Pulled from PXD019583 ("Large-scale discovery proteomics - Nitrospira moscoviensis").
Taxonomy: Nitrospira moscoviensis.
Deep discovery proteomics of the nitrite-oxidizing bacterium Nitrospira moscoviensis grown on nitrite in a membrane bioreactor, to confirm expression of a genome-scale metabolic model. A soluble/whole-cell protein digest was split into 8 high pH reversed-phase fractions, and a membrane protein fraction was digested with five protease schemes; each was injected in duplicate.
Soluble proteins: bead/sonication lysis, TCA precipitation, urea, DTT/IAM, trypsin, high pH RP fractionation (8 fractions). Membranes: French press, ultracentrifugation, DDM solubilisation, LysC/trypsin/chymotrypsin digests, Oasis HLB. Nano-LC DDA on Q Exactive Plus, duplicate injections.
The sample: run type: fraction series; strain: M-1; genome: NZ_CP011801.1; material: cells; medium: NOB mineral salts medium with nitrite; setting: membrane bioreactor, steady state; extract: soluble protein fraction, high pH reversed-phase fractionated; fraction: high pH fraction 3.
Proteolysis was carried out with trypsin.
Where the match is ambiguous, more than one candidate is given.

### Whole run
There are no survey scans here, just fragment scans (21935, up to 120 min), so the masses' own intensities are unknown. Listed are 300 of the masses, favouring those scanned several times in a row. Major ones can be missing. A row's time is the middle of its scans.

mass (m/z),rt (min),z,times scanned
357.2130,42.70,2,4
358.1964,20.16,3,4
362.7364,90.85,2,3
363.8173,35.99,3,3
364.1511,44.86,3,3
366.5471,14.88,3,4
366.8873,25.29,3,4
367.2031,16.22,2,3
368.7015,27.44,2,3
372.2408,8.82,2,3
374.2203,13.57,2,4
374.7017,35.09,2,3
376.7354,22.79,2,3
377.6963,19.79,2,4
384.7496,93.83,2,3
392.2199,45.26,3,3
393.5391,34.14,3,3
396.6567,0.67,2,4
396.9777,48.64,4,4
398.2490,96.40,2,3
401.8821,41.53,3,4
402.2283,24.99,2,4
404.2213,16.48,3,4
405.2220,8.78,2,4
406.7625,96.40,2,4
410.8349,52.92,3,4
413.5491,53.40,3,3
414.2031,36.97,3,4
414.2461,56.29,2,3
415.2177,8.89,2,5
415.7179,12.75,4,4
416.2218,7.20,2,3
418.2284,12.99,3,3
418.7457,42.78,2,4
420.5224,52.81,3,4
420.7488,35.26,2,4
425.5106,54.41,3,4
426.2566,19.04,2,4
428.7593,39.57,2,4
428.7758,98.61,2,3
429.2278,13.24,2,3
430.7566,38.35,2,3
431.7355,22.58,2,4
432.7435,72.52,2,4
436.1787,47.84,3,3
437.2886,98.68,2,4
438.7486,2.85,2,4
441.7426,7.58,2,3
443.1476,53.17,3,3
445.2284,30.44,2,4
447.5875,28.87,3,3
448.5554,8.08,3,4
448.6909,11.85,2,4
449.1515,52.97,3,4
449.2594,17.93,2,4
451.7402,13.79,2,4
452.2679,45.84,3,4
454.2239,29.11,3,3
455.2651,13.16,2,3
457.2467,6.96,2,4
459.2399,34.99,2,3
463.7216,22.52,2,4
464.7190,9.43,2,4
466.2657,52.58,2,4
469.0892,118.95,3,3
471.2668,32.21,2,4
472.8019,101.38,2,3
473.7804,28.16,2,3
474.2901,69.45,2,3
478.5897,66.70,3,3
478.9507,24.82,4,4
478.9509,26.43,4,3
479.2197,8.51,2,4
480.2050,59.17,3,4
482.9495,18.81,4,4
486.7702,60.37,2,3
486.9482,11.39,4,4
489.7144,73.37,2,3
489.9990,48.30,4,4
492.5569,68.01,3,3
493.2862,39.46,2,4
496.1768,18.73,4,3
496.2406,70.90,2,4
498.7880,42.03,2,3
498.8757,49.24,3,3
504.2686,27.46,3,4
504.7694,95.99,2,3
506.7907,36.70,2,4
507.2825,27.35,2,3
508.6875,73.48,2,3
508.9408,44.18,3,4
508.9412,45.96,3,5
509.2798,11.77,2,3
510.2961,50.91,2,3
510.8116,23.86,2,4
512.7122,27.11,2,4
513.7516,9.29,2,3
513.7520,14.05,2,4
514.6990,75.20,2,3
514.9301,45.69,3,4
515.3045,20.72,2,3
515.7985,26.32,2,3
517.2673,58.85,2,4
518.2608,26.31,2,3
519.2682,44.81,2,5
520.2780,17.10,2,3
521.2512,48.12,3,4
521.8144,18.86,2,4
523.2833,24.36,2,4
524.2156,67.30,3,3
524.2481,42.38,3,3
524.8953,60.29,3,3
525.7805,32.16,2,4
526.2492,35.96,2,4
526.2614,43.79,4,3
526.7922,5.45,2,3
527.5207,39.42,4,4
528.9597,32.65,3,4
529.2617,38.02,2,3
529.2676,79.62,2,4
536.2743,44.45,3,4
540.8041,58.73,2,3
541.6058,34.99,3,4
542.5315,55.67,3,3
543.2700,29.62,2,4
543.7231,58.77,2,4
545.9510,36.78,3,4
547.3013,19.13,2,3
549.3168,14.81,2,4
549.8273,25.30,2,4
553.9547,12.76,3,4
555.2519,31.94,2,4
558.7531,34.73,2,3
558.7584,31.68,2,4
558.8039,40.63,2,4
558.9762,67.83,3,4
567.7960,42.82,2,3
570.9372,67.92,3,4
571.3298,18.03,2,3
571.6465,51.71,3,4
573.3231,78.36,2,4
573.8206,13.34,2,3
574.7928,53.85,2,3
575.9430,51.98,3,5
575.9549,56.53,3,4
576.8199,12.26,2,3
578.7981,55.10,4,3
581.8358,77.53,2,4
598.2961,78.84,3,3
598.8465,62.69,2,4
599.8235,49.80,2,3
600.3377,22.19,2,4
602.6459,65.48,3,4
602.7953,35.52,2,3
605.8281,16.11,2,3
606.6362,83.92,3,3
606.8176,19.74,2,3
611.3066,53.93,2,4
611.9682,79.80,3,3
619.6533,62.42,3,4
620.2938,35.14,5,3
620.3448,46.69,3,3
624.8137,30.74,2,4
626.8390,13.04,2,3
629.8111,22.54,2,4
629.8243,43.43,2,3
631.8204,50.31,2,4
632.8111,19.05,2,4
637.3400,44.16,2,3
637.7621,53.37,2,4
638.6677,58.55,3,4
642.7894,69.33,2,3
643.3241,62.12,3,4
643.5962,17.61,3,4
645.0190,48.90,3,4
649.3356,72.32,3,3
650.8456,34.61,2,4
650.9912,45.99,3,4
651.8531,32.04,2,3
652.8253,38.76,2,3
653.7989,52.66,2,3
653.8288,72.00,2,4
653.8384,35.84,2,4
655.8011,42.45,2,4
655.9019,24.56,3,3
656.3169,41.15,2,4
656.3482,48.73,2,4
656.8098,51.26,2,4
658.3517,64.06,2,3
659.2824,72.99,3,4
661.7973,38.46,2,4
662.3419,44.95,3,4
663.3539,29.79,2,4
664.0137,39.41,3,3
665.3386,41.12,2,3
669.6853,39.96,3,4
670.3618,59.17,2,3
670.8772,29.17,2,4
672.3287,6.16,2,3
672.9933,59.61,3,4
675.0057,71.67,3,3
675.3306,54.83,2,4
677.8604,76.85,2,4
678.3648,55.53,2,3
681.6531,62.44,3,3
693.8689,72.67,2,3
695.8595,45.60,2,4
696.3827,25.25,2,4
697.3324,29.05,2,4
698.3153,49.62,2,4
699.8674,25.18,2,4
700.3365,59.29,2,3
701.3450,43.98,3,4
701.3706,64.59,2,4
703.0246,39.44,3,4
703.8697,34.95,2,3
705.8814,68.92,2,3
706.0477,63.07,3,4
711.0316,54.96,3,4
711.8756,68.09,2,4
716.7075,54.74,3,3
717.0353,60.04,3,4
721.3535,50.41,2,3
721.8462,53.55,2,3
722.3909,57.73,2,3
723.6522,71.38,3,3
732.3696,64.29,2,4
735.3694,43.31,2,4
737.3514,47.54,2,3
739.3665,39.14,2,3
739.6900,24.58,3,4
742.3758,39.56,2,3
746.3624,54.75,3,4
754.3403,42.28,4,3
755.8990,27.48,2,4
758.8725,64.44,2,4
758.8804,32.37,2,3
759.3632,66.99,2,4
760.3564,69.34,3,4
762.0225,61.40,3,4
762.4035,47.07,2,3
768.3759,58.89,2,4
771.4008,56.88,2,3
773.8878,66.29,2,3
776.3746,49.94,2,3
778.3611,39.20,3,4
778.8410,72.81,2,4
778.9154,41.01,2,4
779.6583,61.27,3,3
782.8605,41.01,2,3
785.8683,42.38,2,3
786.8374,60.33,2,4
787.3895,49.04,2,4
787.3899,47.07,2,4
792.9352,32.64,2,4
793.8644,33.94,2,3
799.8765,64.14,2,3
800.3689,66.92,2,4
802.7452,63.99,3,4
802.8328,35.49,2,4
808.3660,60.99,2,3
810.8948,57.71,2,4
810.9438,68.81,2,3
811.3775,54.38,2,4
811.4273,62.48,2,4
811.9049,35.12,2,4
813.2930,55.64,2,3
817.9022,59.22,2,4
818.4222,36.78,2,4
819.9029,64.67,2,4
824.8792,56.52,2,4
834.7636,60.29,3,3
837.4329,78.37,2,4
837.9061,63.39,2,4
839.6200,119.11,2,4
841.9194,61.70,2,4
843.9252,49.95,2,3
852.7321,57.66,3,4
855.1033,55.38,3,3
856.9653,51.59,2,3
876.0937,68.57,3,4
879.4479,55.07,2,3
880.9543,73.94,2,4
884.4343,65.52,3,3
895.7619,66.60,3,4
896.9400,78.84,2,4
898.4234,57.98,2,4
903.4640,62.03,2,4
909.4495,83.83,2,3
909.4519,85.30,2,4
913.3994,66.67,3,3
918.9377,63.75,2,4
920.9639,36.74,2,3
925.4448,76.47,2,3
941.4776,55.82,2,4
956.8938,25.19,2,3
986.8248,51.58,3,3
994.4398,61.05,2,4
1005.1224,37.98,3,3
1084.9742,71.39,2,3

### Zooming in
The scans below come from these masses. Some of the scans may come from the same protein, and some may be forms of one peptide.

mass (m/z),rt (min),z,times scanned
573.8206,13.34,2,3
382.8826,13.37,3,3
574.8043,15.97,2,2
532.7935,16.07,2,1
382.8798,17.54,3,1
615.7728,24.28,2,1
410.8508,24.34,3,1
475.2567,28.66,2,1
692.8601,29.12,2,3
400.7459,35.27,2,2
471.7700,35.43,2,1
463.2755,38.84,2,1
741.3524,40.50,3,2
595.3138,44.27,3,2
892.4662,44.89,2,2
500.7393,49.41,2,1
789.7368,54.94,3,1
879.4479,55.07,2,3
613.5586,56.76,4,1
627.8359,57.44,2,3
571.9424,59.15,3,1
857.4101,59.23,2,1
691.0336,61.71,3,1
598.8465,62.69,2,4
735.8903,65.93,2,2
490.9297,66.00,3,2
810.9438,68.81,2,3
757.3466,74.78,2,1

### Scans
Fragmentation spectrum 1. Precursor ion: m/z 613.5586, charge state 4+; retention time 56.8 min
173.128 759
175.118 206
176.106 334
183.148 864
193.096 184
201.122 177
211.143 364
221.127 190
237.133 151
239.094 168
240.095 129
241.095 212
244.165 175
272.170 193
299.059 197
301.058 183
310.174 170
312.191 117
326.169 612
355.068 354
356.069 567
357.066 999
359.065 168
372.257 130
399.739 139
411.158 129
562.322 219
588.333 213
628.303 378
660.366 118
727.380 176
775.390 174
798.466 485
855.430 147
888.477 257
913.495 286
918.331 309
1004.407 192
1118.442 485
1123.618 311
Best hit: no reliable match

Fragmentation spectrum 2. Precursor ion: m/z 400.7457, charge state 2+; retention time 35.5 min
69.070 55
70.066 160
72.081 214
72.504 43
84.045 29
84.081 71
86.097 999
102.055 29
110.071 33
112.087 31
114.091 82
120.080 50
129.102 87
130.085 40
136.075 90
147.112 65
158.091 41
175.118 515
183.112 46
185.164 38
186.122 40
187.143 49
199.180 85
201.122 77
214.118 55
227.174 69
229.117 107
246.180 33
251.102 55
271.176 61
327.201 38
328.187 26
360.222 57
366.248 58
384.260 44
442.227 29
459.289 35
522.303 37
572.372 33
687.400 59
Best hit: IDLVNVK
Confidence: very high
Ion assignments:
- Imm-V, 72.081
- Imm-K-17, 84.081
- Imm-L/I, 86.097
- y1-18, 129.102
- y1-17, 130.085
- y1, 147.112
- int. VN-28, 186.122
- a2, 201.122
- int. VN, 214.118
- b2, 229.117
- y2, 246.180
- int. LVN, 327.201
- int. DLV, 328.187
- y3, 360.222
- int. DLVN, 442.227
- y4, 459.289
- y5, 572.372
- y6, 687.400

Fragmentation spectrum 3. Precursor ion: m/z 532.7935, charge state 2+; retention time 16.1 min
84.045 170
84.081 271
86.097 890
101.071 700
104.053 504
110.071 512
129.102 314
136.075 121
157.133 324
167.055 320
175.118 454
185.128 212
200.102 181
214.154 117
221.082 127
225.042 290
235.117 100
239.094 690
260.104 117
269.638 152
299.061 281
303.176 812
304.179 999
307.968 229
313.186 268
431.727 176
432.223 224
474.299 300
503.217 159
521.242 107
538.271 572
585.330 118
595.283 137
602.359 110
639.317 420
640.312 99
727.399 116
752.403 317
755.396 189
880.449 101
Best hit: LAQLTPHER
Confidence: very high
Ion assignments:
- Imm-E-18, 84.045
- Imm-L/I, 86.097
- Imm-Q, 101.071
- Imm-H, 110.071
- a2, 157.133
- y1, 175.118
- b2, 185.128
- y4(2+), 269.638
- b3, 313.186
- y7-18(2+), 431.727
- y7-17(2+), 432.223
- y4-17, 521.242
- y4, 538.271
- y5, 639.317
- y6, 752.403

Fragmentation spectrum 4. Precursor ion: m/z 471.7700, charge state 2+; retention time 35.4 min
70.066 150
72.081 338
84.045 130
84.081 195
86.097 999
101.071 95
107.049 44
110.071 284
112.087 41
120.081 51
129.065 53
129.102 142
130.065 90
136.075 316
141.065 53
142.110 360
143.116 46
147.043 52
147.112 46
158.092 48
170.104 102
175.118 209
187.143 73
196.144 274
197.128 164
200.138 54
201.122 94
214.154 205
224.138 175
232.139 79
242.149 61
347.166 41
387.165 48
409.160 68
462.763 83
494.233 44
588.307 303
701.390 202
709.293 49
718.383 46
Best hit: QLIDGGLAR
Confidence: high
Ion assignments:
- Imm-Q-17, 84.045
- Imm-L/I, 86.097
- a1, 101.071
- Imm-R-17, 112.087
- y1-17, 158.092
- y1, 175.118
- a2, 214.154
- b2-18, 224.138
- b2, 242.149
- prec-18(2+), 462.763
- y6, 588.307
- y7, 701.390

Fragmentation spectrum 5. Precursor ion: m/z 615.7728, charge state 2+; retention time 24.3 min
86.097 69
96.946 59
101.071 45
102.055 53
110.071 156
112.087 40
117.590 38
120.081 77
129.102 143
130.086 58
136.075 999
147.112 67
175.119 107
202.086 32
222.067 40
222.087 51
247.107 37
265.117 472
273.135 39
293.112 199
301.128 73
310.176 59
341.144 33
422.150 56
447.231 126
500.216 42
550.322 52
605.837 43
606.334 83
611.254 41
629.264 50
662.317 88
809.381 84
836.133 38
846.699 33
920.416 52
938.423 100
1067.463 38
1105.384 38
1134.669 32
Best hit: YEEFSQHYK
Confidence: very high
Ion assignments:
- Imm-Q, 101.071
- Imm-E, 102.055
- Imm-H, 110.071
- Imm-F, 120.081
- y1-18, 129.102
- y1-17, 130.086
- Imm-Y, 136.075
- y1, 147.112
- a2, 265.117
- b2, 293.112
- int. HY, 301.128
- y2, 310.176
- b3, 422.150
- y3, 447.231
- int. FSQH, 500.216
- y5, 662.317
- y6, 809.381
- y7-18, 920.416
- y7, 938.423
- y8, 1067.463

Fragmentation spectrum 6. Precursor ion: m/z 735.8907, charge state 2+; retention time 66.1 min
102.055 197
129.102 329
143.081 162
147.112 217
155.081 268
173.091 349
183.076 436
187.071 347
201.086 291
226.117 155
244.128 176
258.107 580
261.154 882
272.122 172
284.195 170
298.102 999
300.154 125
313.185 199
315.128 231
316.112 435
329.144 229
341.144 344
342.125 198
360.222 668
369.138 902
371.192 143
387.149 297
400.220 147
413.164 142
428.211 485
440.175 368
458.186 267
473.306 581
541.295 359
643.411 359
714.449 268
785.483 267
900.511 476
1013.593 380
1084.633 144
Best hit: EADAALDAAGIIVNK
Confidence: very high
Ion assignments:
- a1, 102.055
- y1-18, 129.102
- int. AA, 143.081
- y1, 147.112
- a2, 173.091
- b2-18, 183.076
- int. AD, 187.071
- b2, 201.086
- y2-17, 244.128
- int. ADA, 258.107
- y2, 261.154
- int. GII, 284.195
- b3-18, 298.102
- int. ALD, 300.154
- int. AAGI, 313.185
- int. DAAG, 315.128
- b3, 316.112
- int. ADAA, 329.144
- y3, 360.222
- b4-18, 369.138
- int. DAAL, 371.192
- b4, 387.149
- b5-18, 440.175
- b5, 458.186
- y4, 473.306
- y6, 643.411
- y7, 714.449
- y8, 785.483
- y9, 900.511
- y10, 1013.593
- y11, 1084.633

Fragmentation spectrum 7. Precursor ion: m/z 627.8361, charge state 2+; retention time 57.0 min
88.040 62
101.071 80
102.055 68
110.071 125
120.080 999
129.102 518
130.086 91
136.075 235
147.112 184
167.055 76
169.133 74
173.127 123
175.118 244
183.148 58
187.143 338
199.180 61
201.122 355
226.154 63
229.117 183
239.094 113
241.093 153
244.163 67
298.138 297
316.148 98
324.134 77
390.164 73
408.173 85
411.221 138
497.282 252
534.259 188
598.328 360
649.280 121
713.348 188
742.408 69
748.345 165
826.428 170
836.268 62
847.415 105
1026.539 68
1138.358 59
Best hit: DLSIIDTPPAGR
Confidence: very high
Ion assignments:
- a1, 88.040
- y1, 175.118
- a2, 201.122
- b2, 229.117
- b3-18, 298.138
- b3, 316.148
- b4-18, 411.221
- y5, 497.282
- y6, 598.328
- y7, 713.348
- y8, 826.428
- y10, 1026.539

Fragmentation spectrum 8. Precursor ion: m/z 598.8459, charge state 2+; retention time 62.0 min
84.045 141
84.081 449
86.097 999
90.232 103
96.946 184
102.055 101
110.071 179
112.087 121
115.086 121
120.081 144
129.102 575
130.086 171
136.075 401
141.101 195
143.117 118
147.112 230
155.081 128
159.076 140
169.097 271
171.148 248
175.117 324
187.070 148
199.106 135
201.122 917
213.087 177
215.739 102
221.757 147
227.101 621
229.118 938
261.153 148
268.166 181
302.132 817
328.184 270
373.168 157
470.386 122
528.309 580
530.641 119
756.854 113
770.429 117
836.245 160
Best hit: DIVVEIPAVNK
Confidence: very high
Ion assignments:
- Imm-E-18, 84.045
- Imm-K-17, 84.081
- Imm-L/I, 86.097
- Imm-E, 102.055
- y1-18, 129.102
- y1-17, 130.086
- y1, 147.112
- a2, 201.122
- b2, 229.118
- y2, 261.153
- int. PAV, 268.166
- b3, 328.184
- y5, 528.309
- y7, 770.429

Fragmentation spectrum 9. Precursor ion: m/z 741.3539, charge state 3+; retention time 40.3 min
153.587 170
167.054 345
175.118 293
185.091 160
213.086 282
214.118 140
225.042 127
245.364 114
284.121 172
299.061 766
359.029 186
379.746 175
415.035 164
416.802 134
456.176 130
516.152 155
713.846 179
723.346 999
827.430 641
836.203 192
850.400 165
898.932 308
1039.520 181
Best hit: AAAPDPSWSGDKPDPGTSAAPAR
Confidence: high
Ion assignments:
- y1, 175.118
- b3, 214.118
- int. APD, 284.121
- y15(2+), 713.846
- y9, 827.430
- y17(2+), 850.400
- y18(2+), 898.932
- y11, 1039.520

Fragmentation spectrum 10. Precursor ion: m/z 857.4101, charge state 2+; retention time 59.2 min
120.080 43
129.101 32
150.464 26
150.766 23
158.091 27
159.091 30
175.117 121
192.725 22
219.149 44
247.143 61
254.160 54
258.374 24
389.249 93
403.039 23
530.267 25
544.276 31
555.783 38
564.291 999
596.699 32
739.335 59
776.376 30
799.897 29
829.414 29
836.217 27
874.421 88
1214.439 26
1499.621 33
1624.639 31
Best hit: DLGWDPRPGESDLTR
Confidence: high
Ion assignments:
- y1-17, 158.091
- Imm-W, 159.091
- y1, 175.117
- int. PR, 254.160
- y3, 389.249
- y10-17(2+), 555.783
- y10(2+), 564.291
- y14(2+), 799.897
- y8, 874.421

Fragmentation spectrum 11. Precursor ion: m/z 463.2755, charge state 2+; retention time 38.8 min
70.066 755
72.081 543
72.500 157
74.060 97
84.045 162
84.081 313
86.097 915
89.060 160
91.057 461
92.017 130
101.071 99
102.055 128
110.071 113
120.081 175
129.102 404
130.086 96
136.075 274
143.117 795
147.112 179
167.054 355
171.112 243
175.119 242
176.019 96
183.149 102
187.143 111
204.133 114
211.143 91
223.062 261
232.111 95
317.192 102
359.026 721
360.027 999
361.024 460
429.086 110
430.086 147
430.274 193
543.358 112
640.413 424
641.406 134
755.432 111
Best hit: AVDPLLAAR
Confidence: very high
Ion assignments:
- Imm-P, 70.066
- Imm-V, 72.081
- Imm-L/I, 86.097
- a2, 143.117
- b2, 171.112
- y1, 175.119
- y3, 317.192
- y4, 430.274
- y5, 543.358
- y6, 640.413
- y7, 755.432

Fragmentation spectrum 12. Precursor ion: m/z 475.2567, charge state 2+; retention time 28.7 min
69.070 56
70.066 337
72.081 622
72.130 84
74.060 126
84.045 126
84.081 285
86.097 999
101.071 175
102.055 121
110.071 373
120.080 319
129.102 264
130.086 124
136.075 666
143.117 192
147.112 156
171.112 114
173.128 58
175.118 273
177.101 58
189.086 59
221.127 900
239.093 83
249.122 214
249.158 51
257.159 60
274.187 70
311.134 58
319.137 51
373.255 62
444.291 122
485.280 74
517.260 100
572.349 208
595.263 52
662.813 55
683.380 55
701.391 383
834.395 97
Best hit: TFEQAVVR
Confidence: very high
Ion assignments:
- Imm-V, 72.081
- a1, 74.060
- Imm-E-18, 84.045
- Imm-Q, 101.071
- Imm-E, 102.055
- Imm-F, 120.080
- int. AV-28, 143.117
- int. AV, 171.112
- y1, 175.118
- a2, 221.127
- b2, 249.122
- y2-17, 257.159
- y2, 274.187
- y3, 373.255
- y4, 444.291
- y5, 572.349
- y6-18, 683.380
- y6, 701.391

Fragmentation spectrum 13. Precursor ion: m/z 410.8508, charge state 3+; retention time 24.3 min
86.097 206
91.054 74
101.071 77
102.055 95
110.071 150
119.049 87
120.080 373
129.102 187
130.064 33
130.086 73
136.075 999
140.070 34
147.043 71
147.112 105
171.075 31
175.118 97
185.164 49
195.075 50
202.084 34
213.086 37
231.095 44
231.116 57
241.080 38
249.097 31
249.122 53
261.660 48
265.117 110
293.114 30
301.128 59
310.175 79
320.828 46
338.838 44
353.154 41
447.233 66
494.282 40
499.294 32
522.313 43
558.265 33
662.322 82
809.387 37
The same neutral mass as scan 5, at another charge and at about the same time. Shared peaks include that scan's b2, y1, y2, y3, y5 and y6.
Best hit: YEEFSQHYK
Confidence: very high
Ion assignments:
- Imm-Q, 101.071
- Imm-E, 102.055
- Imm-H, 110.071
- Imm-F, 120.080
- y1-18, 129.102
- y1-17, 130.086
- Imm-Y, 136.075
- y1, 147.112
- a2, 265.117
- b2, 293.114
- int. HY, 301.128
- y2, 310.175
- int. SQH, 353.154
- y3, 447.233
- y4-17, 558.265
- y5, 662.322
- y6, 809.387

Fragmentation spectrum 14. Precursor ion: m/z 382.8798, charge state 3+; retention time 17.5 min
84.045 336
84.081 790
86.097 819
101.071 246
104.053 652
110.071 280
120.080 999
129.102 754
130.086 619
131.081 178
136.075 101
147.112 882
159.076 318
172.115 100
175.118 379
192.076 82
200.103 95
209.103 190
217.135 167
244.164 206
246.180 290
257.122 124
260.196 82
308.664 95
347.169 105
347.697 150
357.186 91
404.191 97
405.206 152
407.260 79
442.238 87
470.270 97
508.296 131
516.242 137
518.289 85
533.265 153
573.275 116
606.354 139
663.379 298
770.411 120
Best hit: MIRGDAGTVVK
Confidence: high
Ion assignments:
- Imm-K-17, 84.081
- Imm-L/I, 86.097
- Imm-M, 104.053
- y1-18, 129.102
- y1-17, 130.086
- y1, 147.112
- a2, 217.135
- y2, 246.180
- int. IRGD, 442.238
- y10(2+), 508.296
- b5, 573.275
Probably co-isolated: KNNIFQTER (3+, m/z 383.87): y1 175.118, b3 357.186, y3 405.206, b4 470.270, y4 533.265

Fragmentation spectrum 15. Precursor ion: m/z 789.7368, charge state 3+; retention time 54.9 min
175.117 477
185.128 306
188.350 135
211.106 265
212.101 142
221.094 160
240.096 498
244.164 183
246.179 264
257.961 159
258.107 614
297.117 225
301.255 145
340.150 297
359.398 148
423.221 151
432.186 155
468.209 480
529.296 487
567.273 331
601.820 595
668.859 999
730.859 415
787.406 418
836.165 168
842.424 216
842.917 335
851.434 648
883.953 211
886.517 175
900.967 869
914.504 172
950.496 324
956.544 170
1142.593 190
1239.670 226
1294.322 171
Best hit: [Gln->pyro-Glu]-QVEQVVQIEEPSPRPHQVER
Confidence: high
Ion assignments:
- y1, 175.117
- b2, 211.106
- int. EQ-18, 240.096
- int. EQ, 258.107
- b3, 340.150
- b4, 468.209
- b5, 567.273
- y10(2+), 601.820
- y12(2+), 730.859
- y13(2+), 787.406
- y14-18(2+), 842.424
- y14-17(2+), 842.917
- y14(2+), 851.434
- y15(2+), 900.967
- y16(2+), 950.496

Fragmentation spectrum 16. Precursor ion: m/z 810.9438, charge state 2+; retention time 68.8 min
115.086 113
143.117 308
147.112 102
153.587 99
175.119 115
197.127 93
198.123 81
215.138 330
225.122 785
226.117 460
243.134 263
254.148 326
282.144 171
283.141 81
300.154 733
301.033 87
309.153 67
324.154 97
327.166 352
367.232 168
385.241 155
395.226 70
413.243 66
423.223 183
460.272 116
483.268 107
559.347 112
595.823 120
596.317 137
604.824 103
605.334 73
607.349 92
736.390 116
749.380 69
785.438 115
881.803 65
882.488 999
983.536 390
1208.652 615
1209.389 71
Best hit: ELGIPQTPPEVALEK
Confidence: very high
Ion assignments:
- y1, 147.112
- int. PQ-28, 198.123
- a2, 215.138
- b2-18, 225.122
- int. PQ, 226.117
- b2, 243.134
- b3-18, 282.144
- b3, 300.154
- int. PQT-18, 309.153
- int. PPE, 324.154
- int. PQT, 327.166
- a4, 385.241
- b4-18, 395.226
- b4, 413.243
- int. PPEV, 423.223
- y4, 460.272
- y9-18(2+), 483.268
- y5, 559.347
- y11-18(2+), 595.823
- y11-17(2+), 596.317
- y11(2+), 604.824
- y7, 785.438
- y8, 882.488
- y9, 983.536
- y11, 1208.652

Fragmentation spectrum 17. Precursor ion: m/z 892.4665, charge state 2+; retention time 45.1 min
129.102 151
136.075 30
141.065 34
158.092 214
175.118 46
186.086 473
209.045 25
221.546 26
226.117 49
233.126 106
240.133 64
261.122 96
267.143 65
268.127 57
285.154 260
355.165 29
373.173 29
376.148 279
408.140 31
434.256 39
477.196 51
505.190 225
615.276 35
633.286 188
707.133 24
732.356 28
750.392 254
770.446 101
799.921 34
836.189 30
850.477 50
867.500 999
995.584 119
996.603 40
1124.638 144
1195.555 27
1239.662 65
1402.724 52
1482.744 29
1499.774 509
Best hit: NAVPYDEKPPAVASGIR
Confidence: very high
Ion assignments:
- Imm-Y, 136.075
- a2, 158.092
- y1, 175.118
- b2, 186.086
- int. PY-28, 233.126
- int. PY, 261.122
- b3-18, 267.143
- b3-17, 268.127
- b3, 285.154
- int. PYD, 376.148
- int. YDE, 408.140
- y9(2+), 434.256
- int. PYDE, 505.190
- int. PYDEK, 633.286
- y14(2+), 750.392
- y8, 770.446
- y15(2+), 799.921
- y9-17, 850.477
- y9, 867.500
- y10, 995.584
- y11, 1124.638
- y12, 1239.662
- y13, 1402.724
- y14-17, 1482.744
- y14, 1499.774

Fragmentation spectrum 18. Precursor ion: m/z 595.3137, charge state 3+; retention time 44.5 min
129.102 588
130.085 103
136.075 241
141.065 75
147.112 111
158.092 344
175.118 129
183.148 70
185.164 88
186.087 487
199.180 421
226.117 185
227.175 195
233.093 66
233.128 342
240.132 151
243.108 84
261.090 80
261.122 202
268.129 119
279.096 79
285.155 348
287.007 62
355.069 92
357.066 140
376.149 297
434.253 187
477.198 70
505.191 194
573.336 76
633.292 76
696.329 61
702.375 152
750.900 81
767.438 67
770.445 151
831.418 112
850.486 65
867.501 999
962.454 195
Same neutral mass as scan 17, at another charge. The peaks in common include scan 17's b2, b3, y1, y8, y9 and y9(2+).
Best hit: NAVPYDEKPPAVASGIR
Confidence: high
Ion assignments:
- Imm-Y, 136.075
- a2, 158.092
- y1, 175.118
- b2, 186.087
- int. PY-28, 233.128
- int. PY, 261.122
- b3-17, 268.129
- int. YD, 279.096
- b3, 285.155
- int. PYD, 376.149
- y9(2+), 434.253
- int. PYDE, 505.191
- y8, 770.445
- y9, 867.501
Probably co-isolated: LLMEEGANIAK (2+, m/z 594.82): y1 147.112, b2 227.175, y6 573.336, y7 702.375, y8 831.418, y9 962.454

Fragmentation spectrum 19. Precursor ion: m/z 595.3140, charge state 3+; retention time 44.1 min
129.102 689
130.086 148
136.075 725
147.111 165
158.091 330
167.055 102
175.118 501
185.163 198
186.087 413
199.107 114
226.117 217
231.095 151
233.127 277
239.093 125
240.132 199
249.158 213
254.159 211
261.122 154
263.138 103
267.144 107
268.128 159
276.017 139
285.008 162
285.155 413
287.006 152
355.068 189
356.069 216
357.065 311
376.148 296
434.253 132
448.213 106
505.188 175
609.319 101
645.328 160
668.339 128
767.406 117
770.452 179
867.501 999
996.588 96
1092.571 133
Same precursor as scan 18 and at about the same time. Recurring here: that scan's b2, b3, y1, y8, y9 and y9(2+).
Best hit: NAVPYDEKPPAVASGIR
Confidence: high
Ion assignments:
- Imm-Y, 136.075
- a2, 158.091
- y1, 175.118
- b2, 186.087
- int. PY-28, 233.127
- int. PY, 261.122
- b3-18, 267.144
- b3-17, 268.128
- b3, 285.155
- int. PYD, 376.148
- y9(2+), 434.253
- int. PYDE, 505.188
- y8, 770.452
- y9, 867.501

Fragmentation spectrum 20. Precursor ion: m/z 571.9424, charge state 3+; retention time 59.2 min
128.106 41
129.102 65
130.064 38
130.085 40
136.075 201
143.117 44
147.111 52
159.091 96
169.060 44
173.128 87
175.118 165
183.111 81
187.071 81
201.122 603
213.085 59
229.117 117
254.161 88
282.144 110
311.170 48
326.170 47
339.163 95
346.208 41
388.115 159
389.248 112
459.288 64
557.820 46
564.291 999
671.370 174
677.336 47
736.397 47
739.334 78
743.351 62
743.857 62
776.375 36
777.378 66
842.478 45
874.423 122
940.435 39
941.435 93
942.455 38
The same neutral mass as scan 10, in a different charge state and at about the same time. The peaks in common include scan 10's y1, y3, y8 and y10(2+).
Best hit: DLGWDPRPGESDLTR
Confidence: high
Ion assignments:
- Imm-W, 159.091
- int. GE-18, 169.060
- y1, 175.118
- int. GE, 187.071
- a2, 201.122
- int. DP, 213.085
- b2, 229.117
- int. PR, 254.161
- y3, 389.248
- y10(2+), 564.291
- y13(2+), 743.351
- y13(2+)+i, 743.857
- y8, 874.423

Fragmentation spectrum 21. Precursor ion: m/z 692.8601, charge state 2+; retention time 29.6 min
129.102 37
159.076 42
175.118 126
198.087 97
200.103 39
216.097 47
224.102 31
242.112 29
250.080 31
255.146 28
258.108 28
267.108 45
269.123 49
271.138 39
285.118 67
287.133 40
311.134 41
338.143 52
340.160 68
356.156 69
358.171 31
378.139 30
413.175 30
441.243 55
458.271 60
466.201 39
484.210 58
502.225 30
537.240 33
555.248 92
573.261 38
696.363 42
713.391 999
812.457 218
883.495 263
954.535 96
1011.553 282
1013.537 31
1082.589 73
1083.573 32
Best hit: GSASAGAAVPASPSVR
Confidence: very high
Ion assignments:
- int. SA, 159.076
- y1, 175.118
- b3-18, 198.087
- int. AGA, 200.103
- b3, 216.097
- int. AGAA, 271.138
- b4-18, 285.118
- int. ASAG, 287.133
- b5-18, 356.156
- b6-18, 413.175
- y4-17, 441.243
- y4, 458.271
- b7-18, 484.210
- b7, 502.225
- b8-18, 555.248
- b8, 573.261
- y7-17, 696.363
- y7, 713.391
- y8, 812.457
- y9, 883.495
- y10, 954.535
- y11, 1011.553
- y12, 1082.589

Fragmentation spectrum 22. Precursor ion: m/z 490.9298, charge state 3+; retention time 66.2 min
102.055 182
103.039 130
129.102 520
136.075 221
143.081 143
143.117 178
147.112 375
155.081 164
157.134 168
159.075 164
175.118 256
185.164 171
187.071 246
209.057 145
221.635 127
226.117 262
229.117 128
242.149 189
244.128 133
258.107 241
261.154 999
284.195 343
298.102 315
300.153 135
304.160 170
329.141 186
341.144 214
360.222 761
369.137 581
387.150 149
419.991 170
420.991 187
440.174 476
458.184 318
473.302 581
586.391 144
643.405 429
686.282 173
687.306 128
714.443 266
Same neutral mass as scan 6, at another charge and at about the same time. The peaks in common include that scan's b4, b5, y1, y2, y3, y4, y6 and y7.
Best hit: EADAALDAAGIIVNK
Confidence: very high
Ion assignments:
- a1, 102.055
- y1-18, 129.102
- int. AA, 143.081
- y1, 147.112
- int. AD-28, 159.075
- int. AD, 187.071
- int. LD, 229.117
- int. AGI, 242.149
- y2-17, 244.128
- int. ADA, 258.107
- y2, 261.154
- int. GII, 284.195
- b3-18, 298.102
- int. ALD, 300.153
- int. ADAA, 329.141
- y3, 360.222
- b4-18, 369.137
- b4, 387.150
- b5-18, 440.174
- b5, 458.184
- y4, 473.302
- y5, 586.391
- y6, 643.405
- b7, 686.282
- y7, 714.443

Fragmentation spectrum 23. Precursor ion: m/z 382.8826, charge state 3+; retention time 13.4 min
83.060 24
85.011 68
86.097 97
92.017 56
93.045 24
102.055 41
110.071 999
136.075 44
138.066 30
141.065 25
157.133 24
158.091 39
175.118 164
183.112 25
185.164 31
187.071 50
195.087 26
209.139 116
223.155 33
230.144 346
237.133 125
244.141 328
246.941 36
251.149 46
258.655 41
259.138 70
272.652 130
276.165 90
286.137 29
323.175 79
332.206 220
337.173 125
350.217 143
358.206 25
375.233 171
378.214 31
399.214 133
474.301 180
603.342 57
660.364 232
Best hit: HVLHGEVVTR
Confidence: very high
Ion assignments:
- Imm-L/I, 86.097
- Imm-E, 102.055
- Imm-H, 110.071
- y1-17, 158.091
- y1, 175.118
- int. GE, 187.071
- int. HG, 195.087
- a2, 209.139
- int. LH-28, 223.155
- b2, 237.133
- b4(2+), 244.141
- int. LH, 251.149
- y2-17, 259.138
- b5(2+), 272.652
- y2, 276.165
- int. GEV, 286.137
- b3-18, 332.206
- b6(2+), 337.173
- b3, 350.217
- y3-17, 358.206
- y3, 375.233
- y7(2+), 399.214
- y4, 474.301
- y5, 603.342
- y6, 660.364

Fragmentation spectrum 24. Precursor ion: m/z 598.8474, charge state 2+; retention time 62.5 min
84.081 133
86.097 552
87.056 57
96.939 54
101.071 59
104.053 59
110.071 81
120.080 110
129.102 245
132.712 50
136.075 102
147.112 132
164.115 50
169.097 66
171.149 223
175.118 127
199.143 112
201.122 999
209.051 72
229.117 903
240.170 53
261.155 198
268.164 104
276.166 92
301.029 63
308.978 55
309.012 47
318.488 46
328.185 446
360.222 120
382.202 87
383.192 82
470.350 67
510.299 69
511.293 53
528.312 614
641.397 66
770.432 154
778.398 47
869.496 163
The same precursor as scan 8 and at about the same time. Shared peaks include that scan's b2, b3, y1, y2, y5 and y7.
Best hit: DIVVEIPAVNK
Confidence: very high
Ion assignments:
- Imm-K-17, 84.081
- Imm-L/I, 86.097
- Imm-N, 87.056
- y1-18, 129.102
- y1, 147.112
- int. PA, 169.097
- int. VV-28, 171.149
- int. VV, 199.143
- a2, 201.122
- b2, 229.117
- y2, 261.155
- int. PAV, 268.164
- b3, 328.185
- y3, 360.222
- y5, 528.312
- y6, 641.397
- y7, 770.432

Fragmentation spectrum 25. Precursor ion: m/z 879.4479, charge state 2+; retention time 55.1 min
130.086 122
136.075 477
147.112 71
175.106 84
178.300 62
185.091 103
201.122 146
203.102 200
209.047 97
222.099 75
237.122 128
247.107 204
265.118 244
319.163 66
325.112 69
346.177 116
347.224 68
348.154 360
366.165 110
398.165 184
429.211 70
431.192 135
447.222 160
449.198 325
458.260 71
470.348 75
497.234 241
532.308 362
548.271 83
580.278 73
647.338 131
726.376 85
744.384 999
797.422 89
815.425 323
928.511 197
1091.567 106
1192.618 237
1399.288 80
Best hit: TTYTVTYIAPN[Deamidated]GQVTK
Confidence: very high
Ion assignments:
- y1-17, 130.086
- Imm-Y, 136.075
- y1, 147.112
- a2, 175.106
- b2-18, 185.091
- int. TV, 201.122
- b2, 203.102
- int. TY-28, 237.122
- int. TY-18, 247.107
- int. TY, 265.118
- y3, 347.224
- b3-18, 348.154
- b3, 366.165
- int. PN[Deamidated]GQ, 398.165
- b4-18, 449.198
- y4-17, 458.260
- int. PN[Deamidated]GQV, 497.234
- y5, 532.308
- b5-18, 548.271
- y6, 647.338
- y7-18, 726.376
- y7, 744.384
- y8-18, 797.422
- y8, 815.425
- y9, 928.511
- y10, 1091.567
- y11, 1192.618

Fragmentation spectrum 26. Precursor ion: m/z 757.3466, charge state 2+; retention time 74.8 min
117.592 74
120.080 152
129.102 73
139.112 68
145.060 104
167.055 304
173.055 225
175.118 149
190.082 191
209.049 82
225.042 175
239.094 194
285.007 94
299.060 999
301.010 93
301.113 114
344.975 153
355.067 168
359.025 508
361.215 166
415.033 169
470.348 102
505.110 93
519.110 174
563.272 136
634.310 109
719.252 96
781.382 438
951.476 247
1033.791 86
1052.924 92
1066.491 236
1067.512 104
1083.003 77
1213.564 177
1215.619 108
Best hit: DGQFDGLFASDSVR
Confidence: very high
Ion assignments:
- Imm-F, 120.080
- a2, 145.060
- b2, 173.055
- y1, 175.118
- b3, 301.113
- y3, 361.215
- y5, 563.272
- y6, 634.310
- y7, 781.382
- y9, 951.476
- y10, 1066.491
- y11, 1213.564

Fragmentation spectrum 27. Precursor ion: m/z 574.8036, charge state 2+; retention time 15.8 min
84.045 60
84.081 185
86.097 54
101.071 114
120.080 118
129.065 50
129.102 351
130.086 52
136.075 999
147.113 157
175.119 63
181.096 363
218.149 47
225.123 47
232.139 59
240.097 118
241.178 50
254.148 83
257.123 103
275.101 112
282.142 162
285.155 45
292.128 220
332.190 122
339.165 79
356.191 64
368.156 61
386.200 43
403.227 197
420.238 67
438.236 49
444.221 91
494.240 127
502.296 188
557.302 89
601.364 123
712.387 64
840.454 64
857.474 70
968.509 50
Best hit: YQQQVVANAK
Confidence: very high
Ion assignments:
- Imm-Q-17, 84.045
- Imm-K-17, 84.081
- Imm-Q, 101.071
- y1-18, 129.102
- y1-17, 130.086
- Imm-Y, 136.075
- y1, 147.113
- y2, 218.149
- int. QQ, 257.123
- b2-17, 275.101
- int. VAN, 285.155
- b2, 292.128
- y3, 332.190
- int. QQV, 356.191
- y4-17, 386.200
- y4, 403.227
- y5, 502.296
- y6, 601.364
- y7-17, 712.387
- y8-17, 840.454
- y8, 857.474
- y9-17, 968.509

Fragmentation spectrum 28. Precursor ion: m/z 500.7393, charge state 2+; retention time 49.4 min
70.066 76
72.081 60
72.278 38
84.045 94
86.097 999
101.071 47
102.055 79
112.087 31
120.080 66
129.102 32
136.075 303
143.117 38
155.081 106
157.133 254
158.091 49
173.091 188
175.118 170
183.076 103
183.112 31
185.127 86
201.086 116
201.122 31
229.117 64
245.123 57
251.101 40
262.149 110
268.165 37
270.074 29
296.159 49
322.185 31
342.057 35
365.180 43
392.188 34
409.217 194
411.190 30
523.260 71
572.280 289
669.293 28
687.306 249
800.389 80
Best hit: EALDYFSR
Confidence: very high
Ion assignments:
- Imm-E-18, 84.045
- Imm-L/I, 86.097
- a1, 102.055
- Imm-R-17, 112.087
- Imm-F, 120.080
- Imm-Y, 136.075
- int. AL-28, 157.133
- y1-17, 158.091
- a2, 173.091
- y1, 175.118
- b2-18, 183.076
- int. AL, 185.127
- b2, 201.086
- int. LD-28, 201.122
- int. LD, 229.117
- y2-17, 245.123
- y2, 262.149
- b3-18, 296.159
- y3-17, 392.188
- y3, 409.217
- b4-18, 411.190
- y4, 572.280
- y5-18, 669.293
- y5, 687.306
- y6, 800.389

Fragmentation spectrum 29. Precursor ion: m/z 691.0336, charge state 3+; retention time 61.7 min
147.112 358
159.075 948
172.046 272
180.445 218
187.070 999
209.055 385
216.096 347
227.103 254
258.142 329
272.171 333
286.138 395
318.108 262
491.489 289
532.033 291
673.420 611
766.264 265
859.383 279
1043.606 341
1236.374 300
Best hit: DAVGESQIEVDLAAPTTVKK
Confidence: high
Ion assignments:
- y1, 147.112
- a2, 159.075
- b2, 187.070
- int. SQ, 216.096
- a3, 258.142
- b3, 286.138
- y6, 673.420
- y10, 1043.606

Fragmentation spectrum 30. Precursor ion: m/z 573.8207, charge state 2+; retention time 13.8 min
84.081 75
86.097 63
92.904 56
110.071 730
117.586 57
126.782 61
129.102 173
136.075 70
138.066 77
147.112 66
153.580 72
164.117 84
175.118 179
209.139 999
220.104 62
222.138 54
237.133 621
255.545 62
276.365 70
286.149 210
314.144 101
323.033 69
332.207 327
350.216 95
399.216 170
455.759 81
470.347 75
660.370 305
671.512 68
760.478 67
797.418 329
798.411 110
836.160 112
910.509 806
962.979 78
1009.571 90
Same neutral mass as scan 23, at another charge and at about the same time. The peaks in common include scan 23's b2, b3, y1, y6 and y7(2+).
Best hit: HVLHGEVVTR
Confidence: very high
Ion assignments:
- Imm-L/I, 86.097
- Imm-H, 110.071
- y1, 175.118
- a2, 209.139
- b2, 237.133
- b3-18, 332.207
- b3, 350.216
- y7(2+), 399.216
- y8(2+), 455.759
- y6, 660.370
- y7, 797.418
- y8, 910.509
- y9, 1009.571

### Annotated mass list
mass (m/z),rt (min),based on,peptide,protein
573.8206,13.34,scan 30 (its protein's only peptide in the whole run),HVLHGEVVTR,"Ferredoxin, 2Fe-2S (A0A0K2G9D9) (rests on one peptide)"
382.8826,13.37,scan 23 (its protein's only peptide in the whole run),HVLHGEVVTR,"Ferredoxin, 2Fe-2S (A0A0K2G9D9) (rests on one peptide)"
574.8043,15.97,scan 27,YQQQVVANAK,glyA
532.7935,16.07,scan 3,LAQLTPHER,Putative 37.6 kDa protein in cld 5'region (A0A0K2GJV1)
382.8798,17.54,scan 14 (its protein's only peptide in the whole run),MIRGDAGTVVK,PDZ domain-containing protein (A0A0K2G6I2) (rests on one peptide)
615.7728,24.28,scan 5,YEEFSQHYK,Aminopeptidase (A0A0K2G701)
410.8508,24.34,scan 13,YEEFSQHYK,Aminopeptidase (A0A0K2G701)
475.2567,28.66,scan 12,TFEQAVVR,mfd
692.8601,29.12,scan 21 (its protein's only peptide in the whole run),GSASAGAAVPASPSVR,aceF (rests on one peptide)
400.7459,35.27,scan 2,IDLVNVK,EfeO-type cupredoxin-like domain-containing protein (A0A0K2GH47)
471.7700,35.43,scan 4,QLIDGGLAR,Aminopeptidase (A0A0K2G701)
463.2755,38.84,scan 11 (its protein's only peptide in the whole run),AVDPLLAAR,Putative Transcriptional regulator acrR (A0A0K2G8V6) (rests on one peptide)
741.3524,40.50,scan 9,AAAPDPSWSGDKPDPGTSAAPAR,Putative 37.6 kDa protein in cld 5'region (A0A0K2GJV1)
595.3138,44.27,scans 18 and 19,NAVPYDEKPPAVASGIR,glyA
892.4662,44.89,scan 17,NAVPYDEKPPAVASGIR,glyA
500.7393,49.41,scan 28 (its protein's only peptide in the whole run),EALDYFSR,Metallophosphoesterase (A0A0K2GI66) (rests on one peptide)
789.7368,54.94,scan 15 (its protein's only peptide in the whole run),[Gln->pyro-Glu]-QVEQVVQIEEPSPRPHQVER,DUF2726 domain-containing protein (A0A0K2G738) (rests on one peptide)
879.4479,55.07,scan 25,TTYTVTYIAPN[Deamidated]GQVTK,fdxB
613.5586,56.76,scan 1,unknown,-
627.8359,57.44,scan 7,DLSIIDTPPAGR,mfd
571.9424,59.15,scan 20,DLGWDPRPGESDLTR,Aminopeptidase (A0A0K2G701)
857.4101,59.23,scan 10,DLGWDPRPGESDLTR,Aminopeptidase (A0A0K2G701)
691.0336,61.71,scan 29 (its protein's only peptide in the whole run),DAVGESQIEVDLAAPTTVKK,MoaD/ThiS family protein (A0A0K2GBG1) (rests on one peptide)
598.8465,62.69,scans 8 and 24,DIVVEIPAVNK,fdxB
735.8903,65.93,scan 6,EADAALDAAGIIVNK,glyA
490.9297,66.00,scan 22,EADAALDAAGIIVNK,glyA
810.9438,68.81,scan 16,ELGIPQTPPEVALEK,dfrA
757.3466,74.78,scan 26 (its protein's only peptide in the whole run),DGQFDGLFASDSVR,Polysaccharide lyase-like protein (A0A0K2GFX5) (rests on one peptide)

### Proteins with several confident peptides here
- Scans 3 and 9: 2 peptides of Putative 37.6 kDa protein in cld 5'region (NITMOv2_4523, A0A0K2GJV1). These scans cover residues 51-59 and 240-262 of its 340 residues.
- Scans 4, 5, 10, 13 and 20: 3 peptides of Aminopeptidase (NITMOv2_0271, A0A0K2G701). These scans cover residues 594-602, 681-695 and 753-761 of its 901 residues.
- Scans 6, 17, 18, 19, 22 and 27: 3 peptides of Serine hydroxymethyltransferase (glyA, A0A0K2G6K8). These scans cover residues 288-297 and 333-364 of its 420 residues.
- Scans 7 and 12: 2 peptides of Transcription-repair-coupling factor (mfd, A0A0K2GJ73). These scans cover residues 142-149 and 775-786 of its 1155 residues.
- Scans 8, 24 and 25: 2 peptides of 2Fe-2S ferredoxin (fdxB, A0A0K2GI98). These scans cover residues 18-33 and 121-131 of its 138 residues.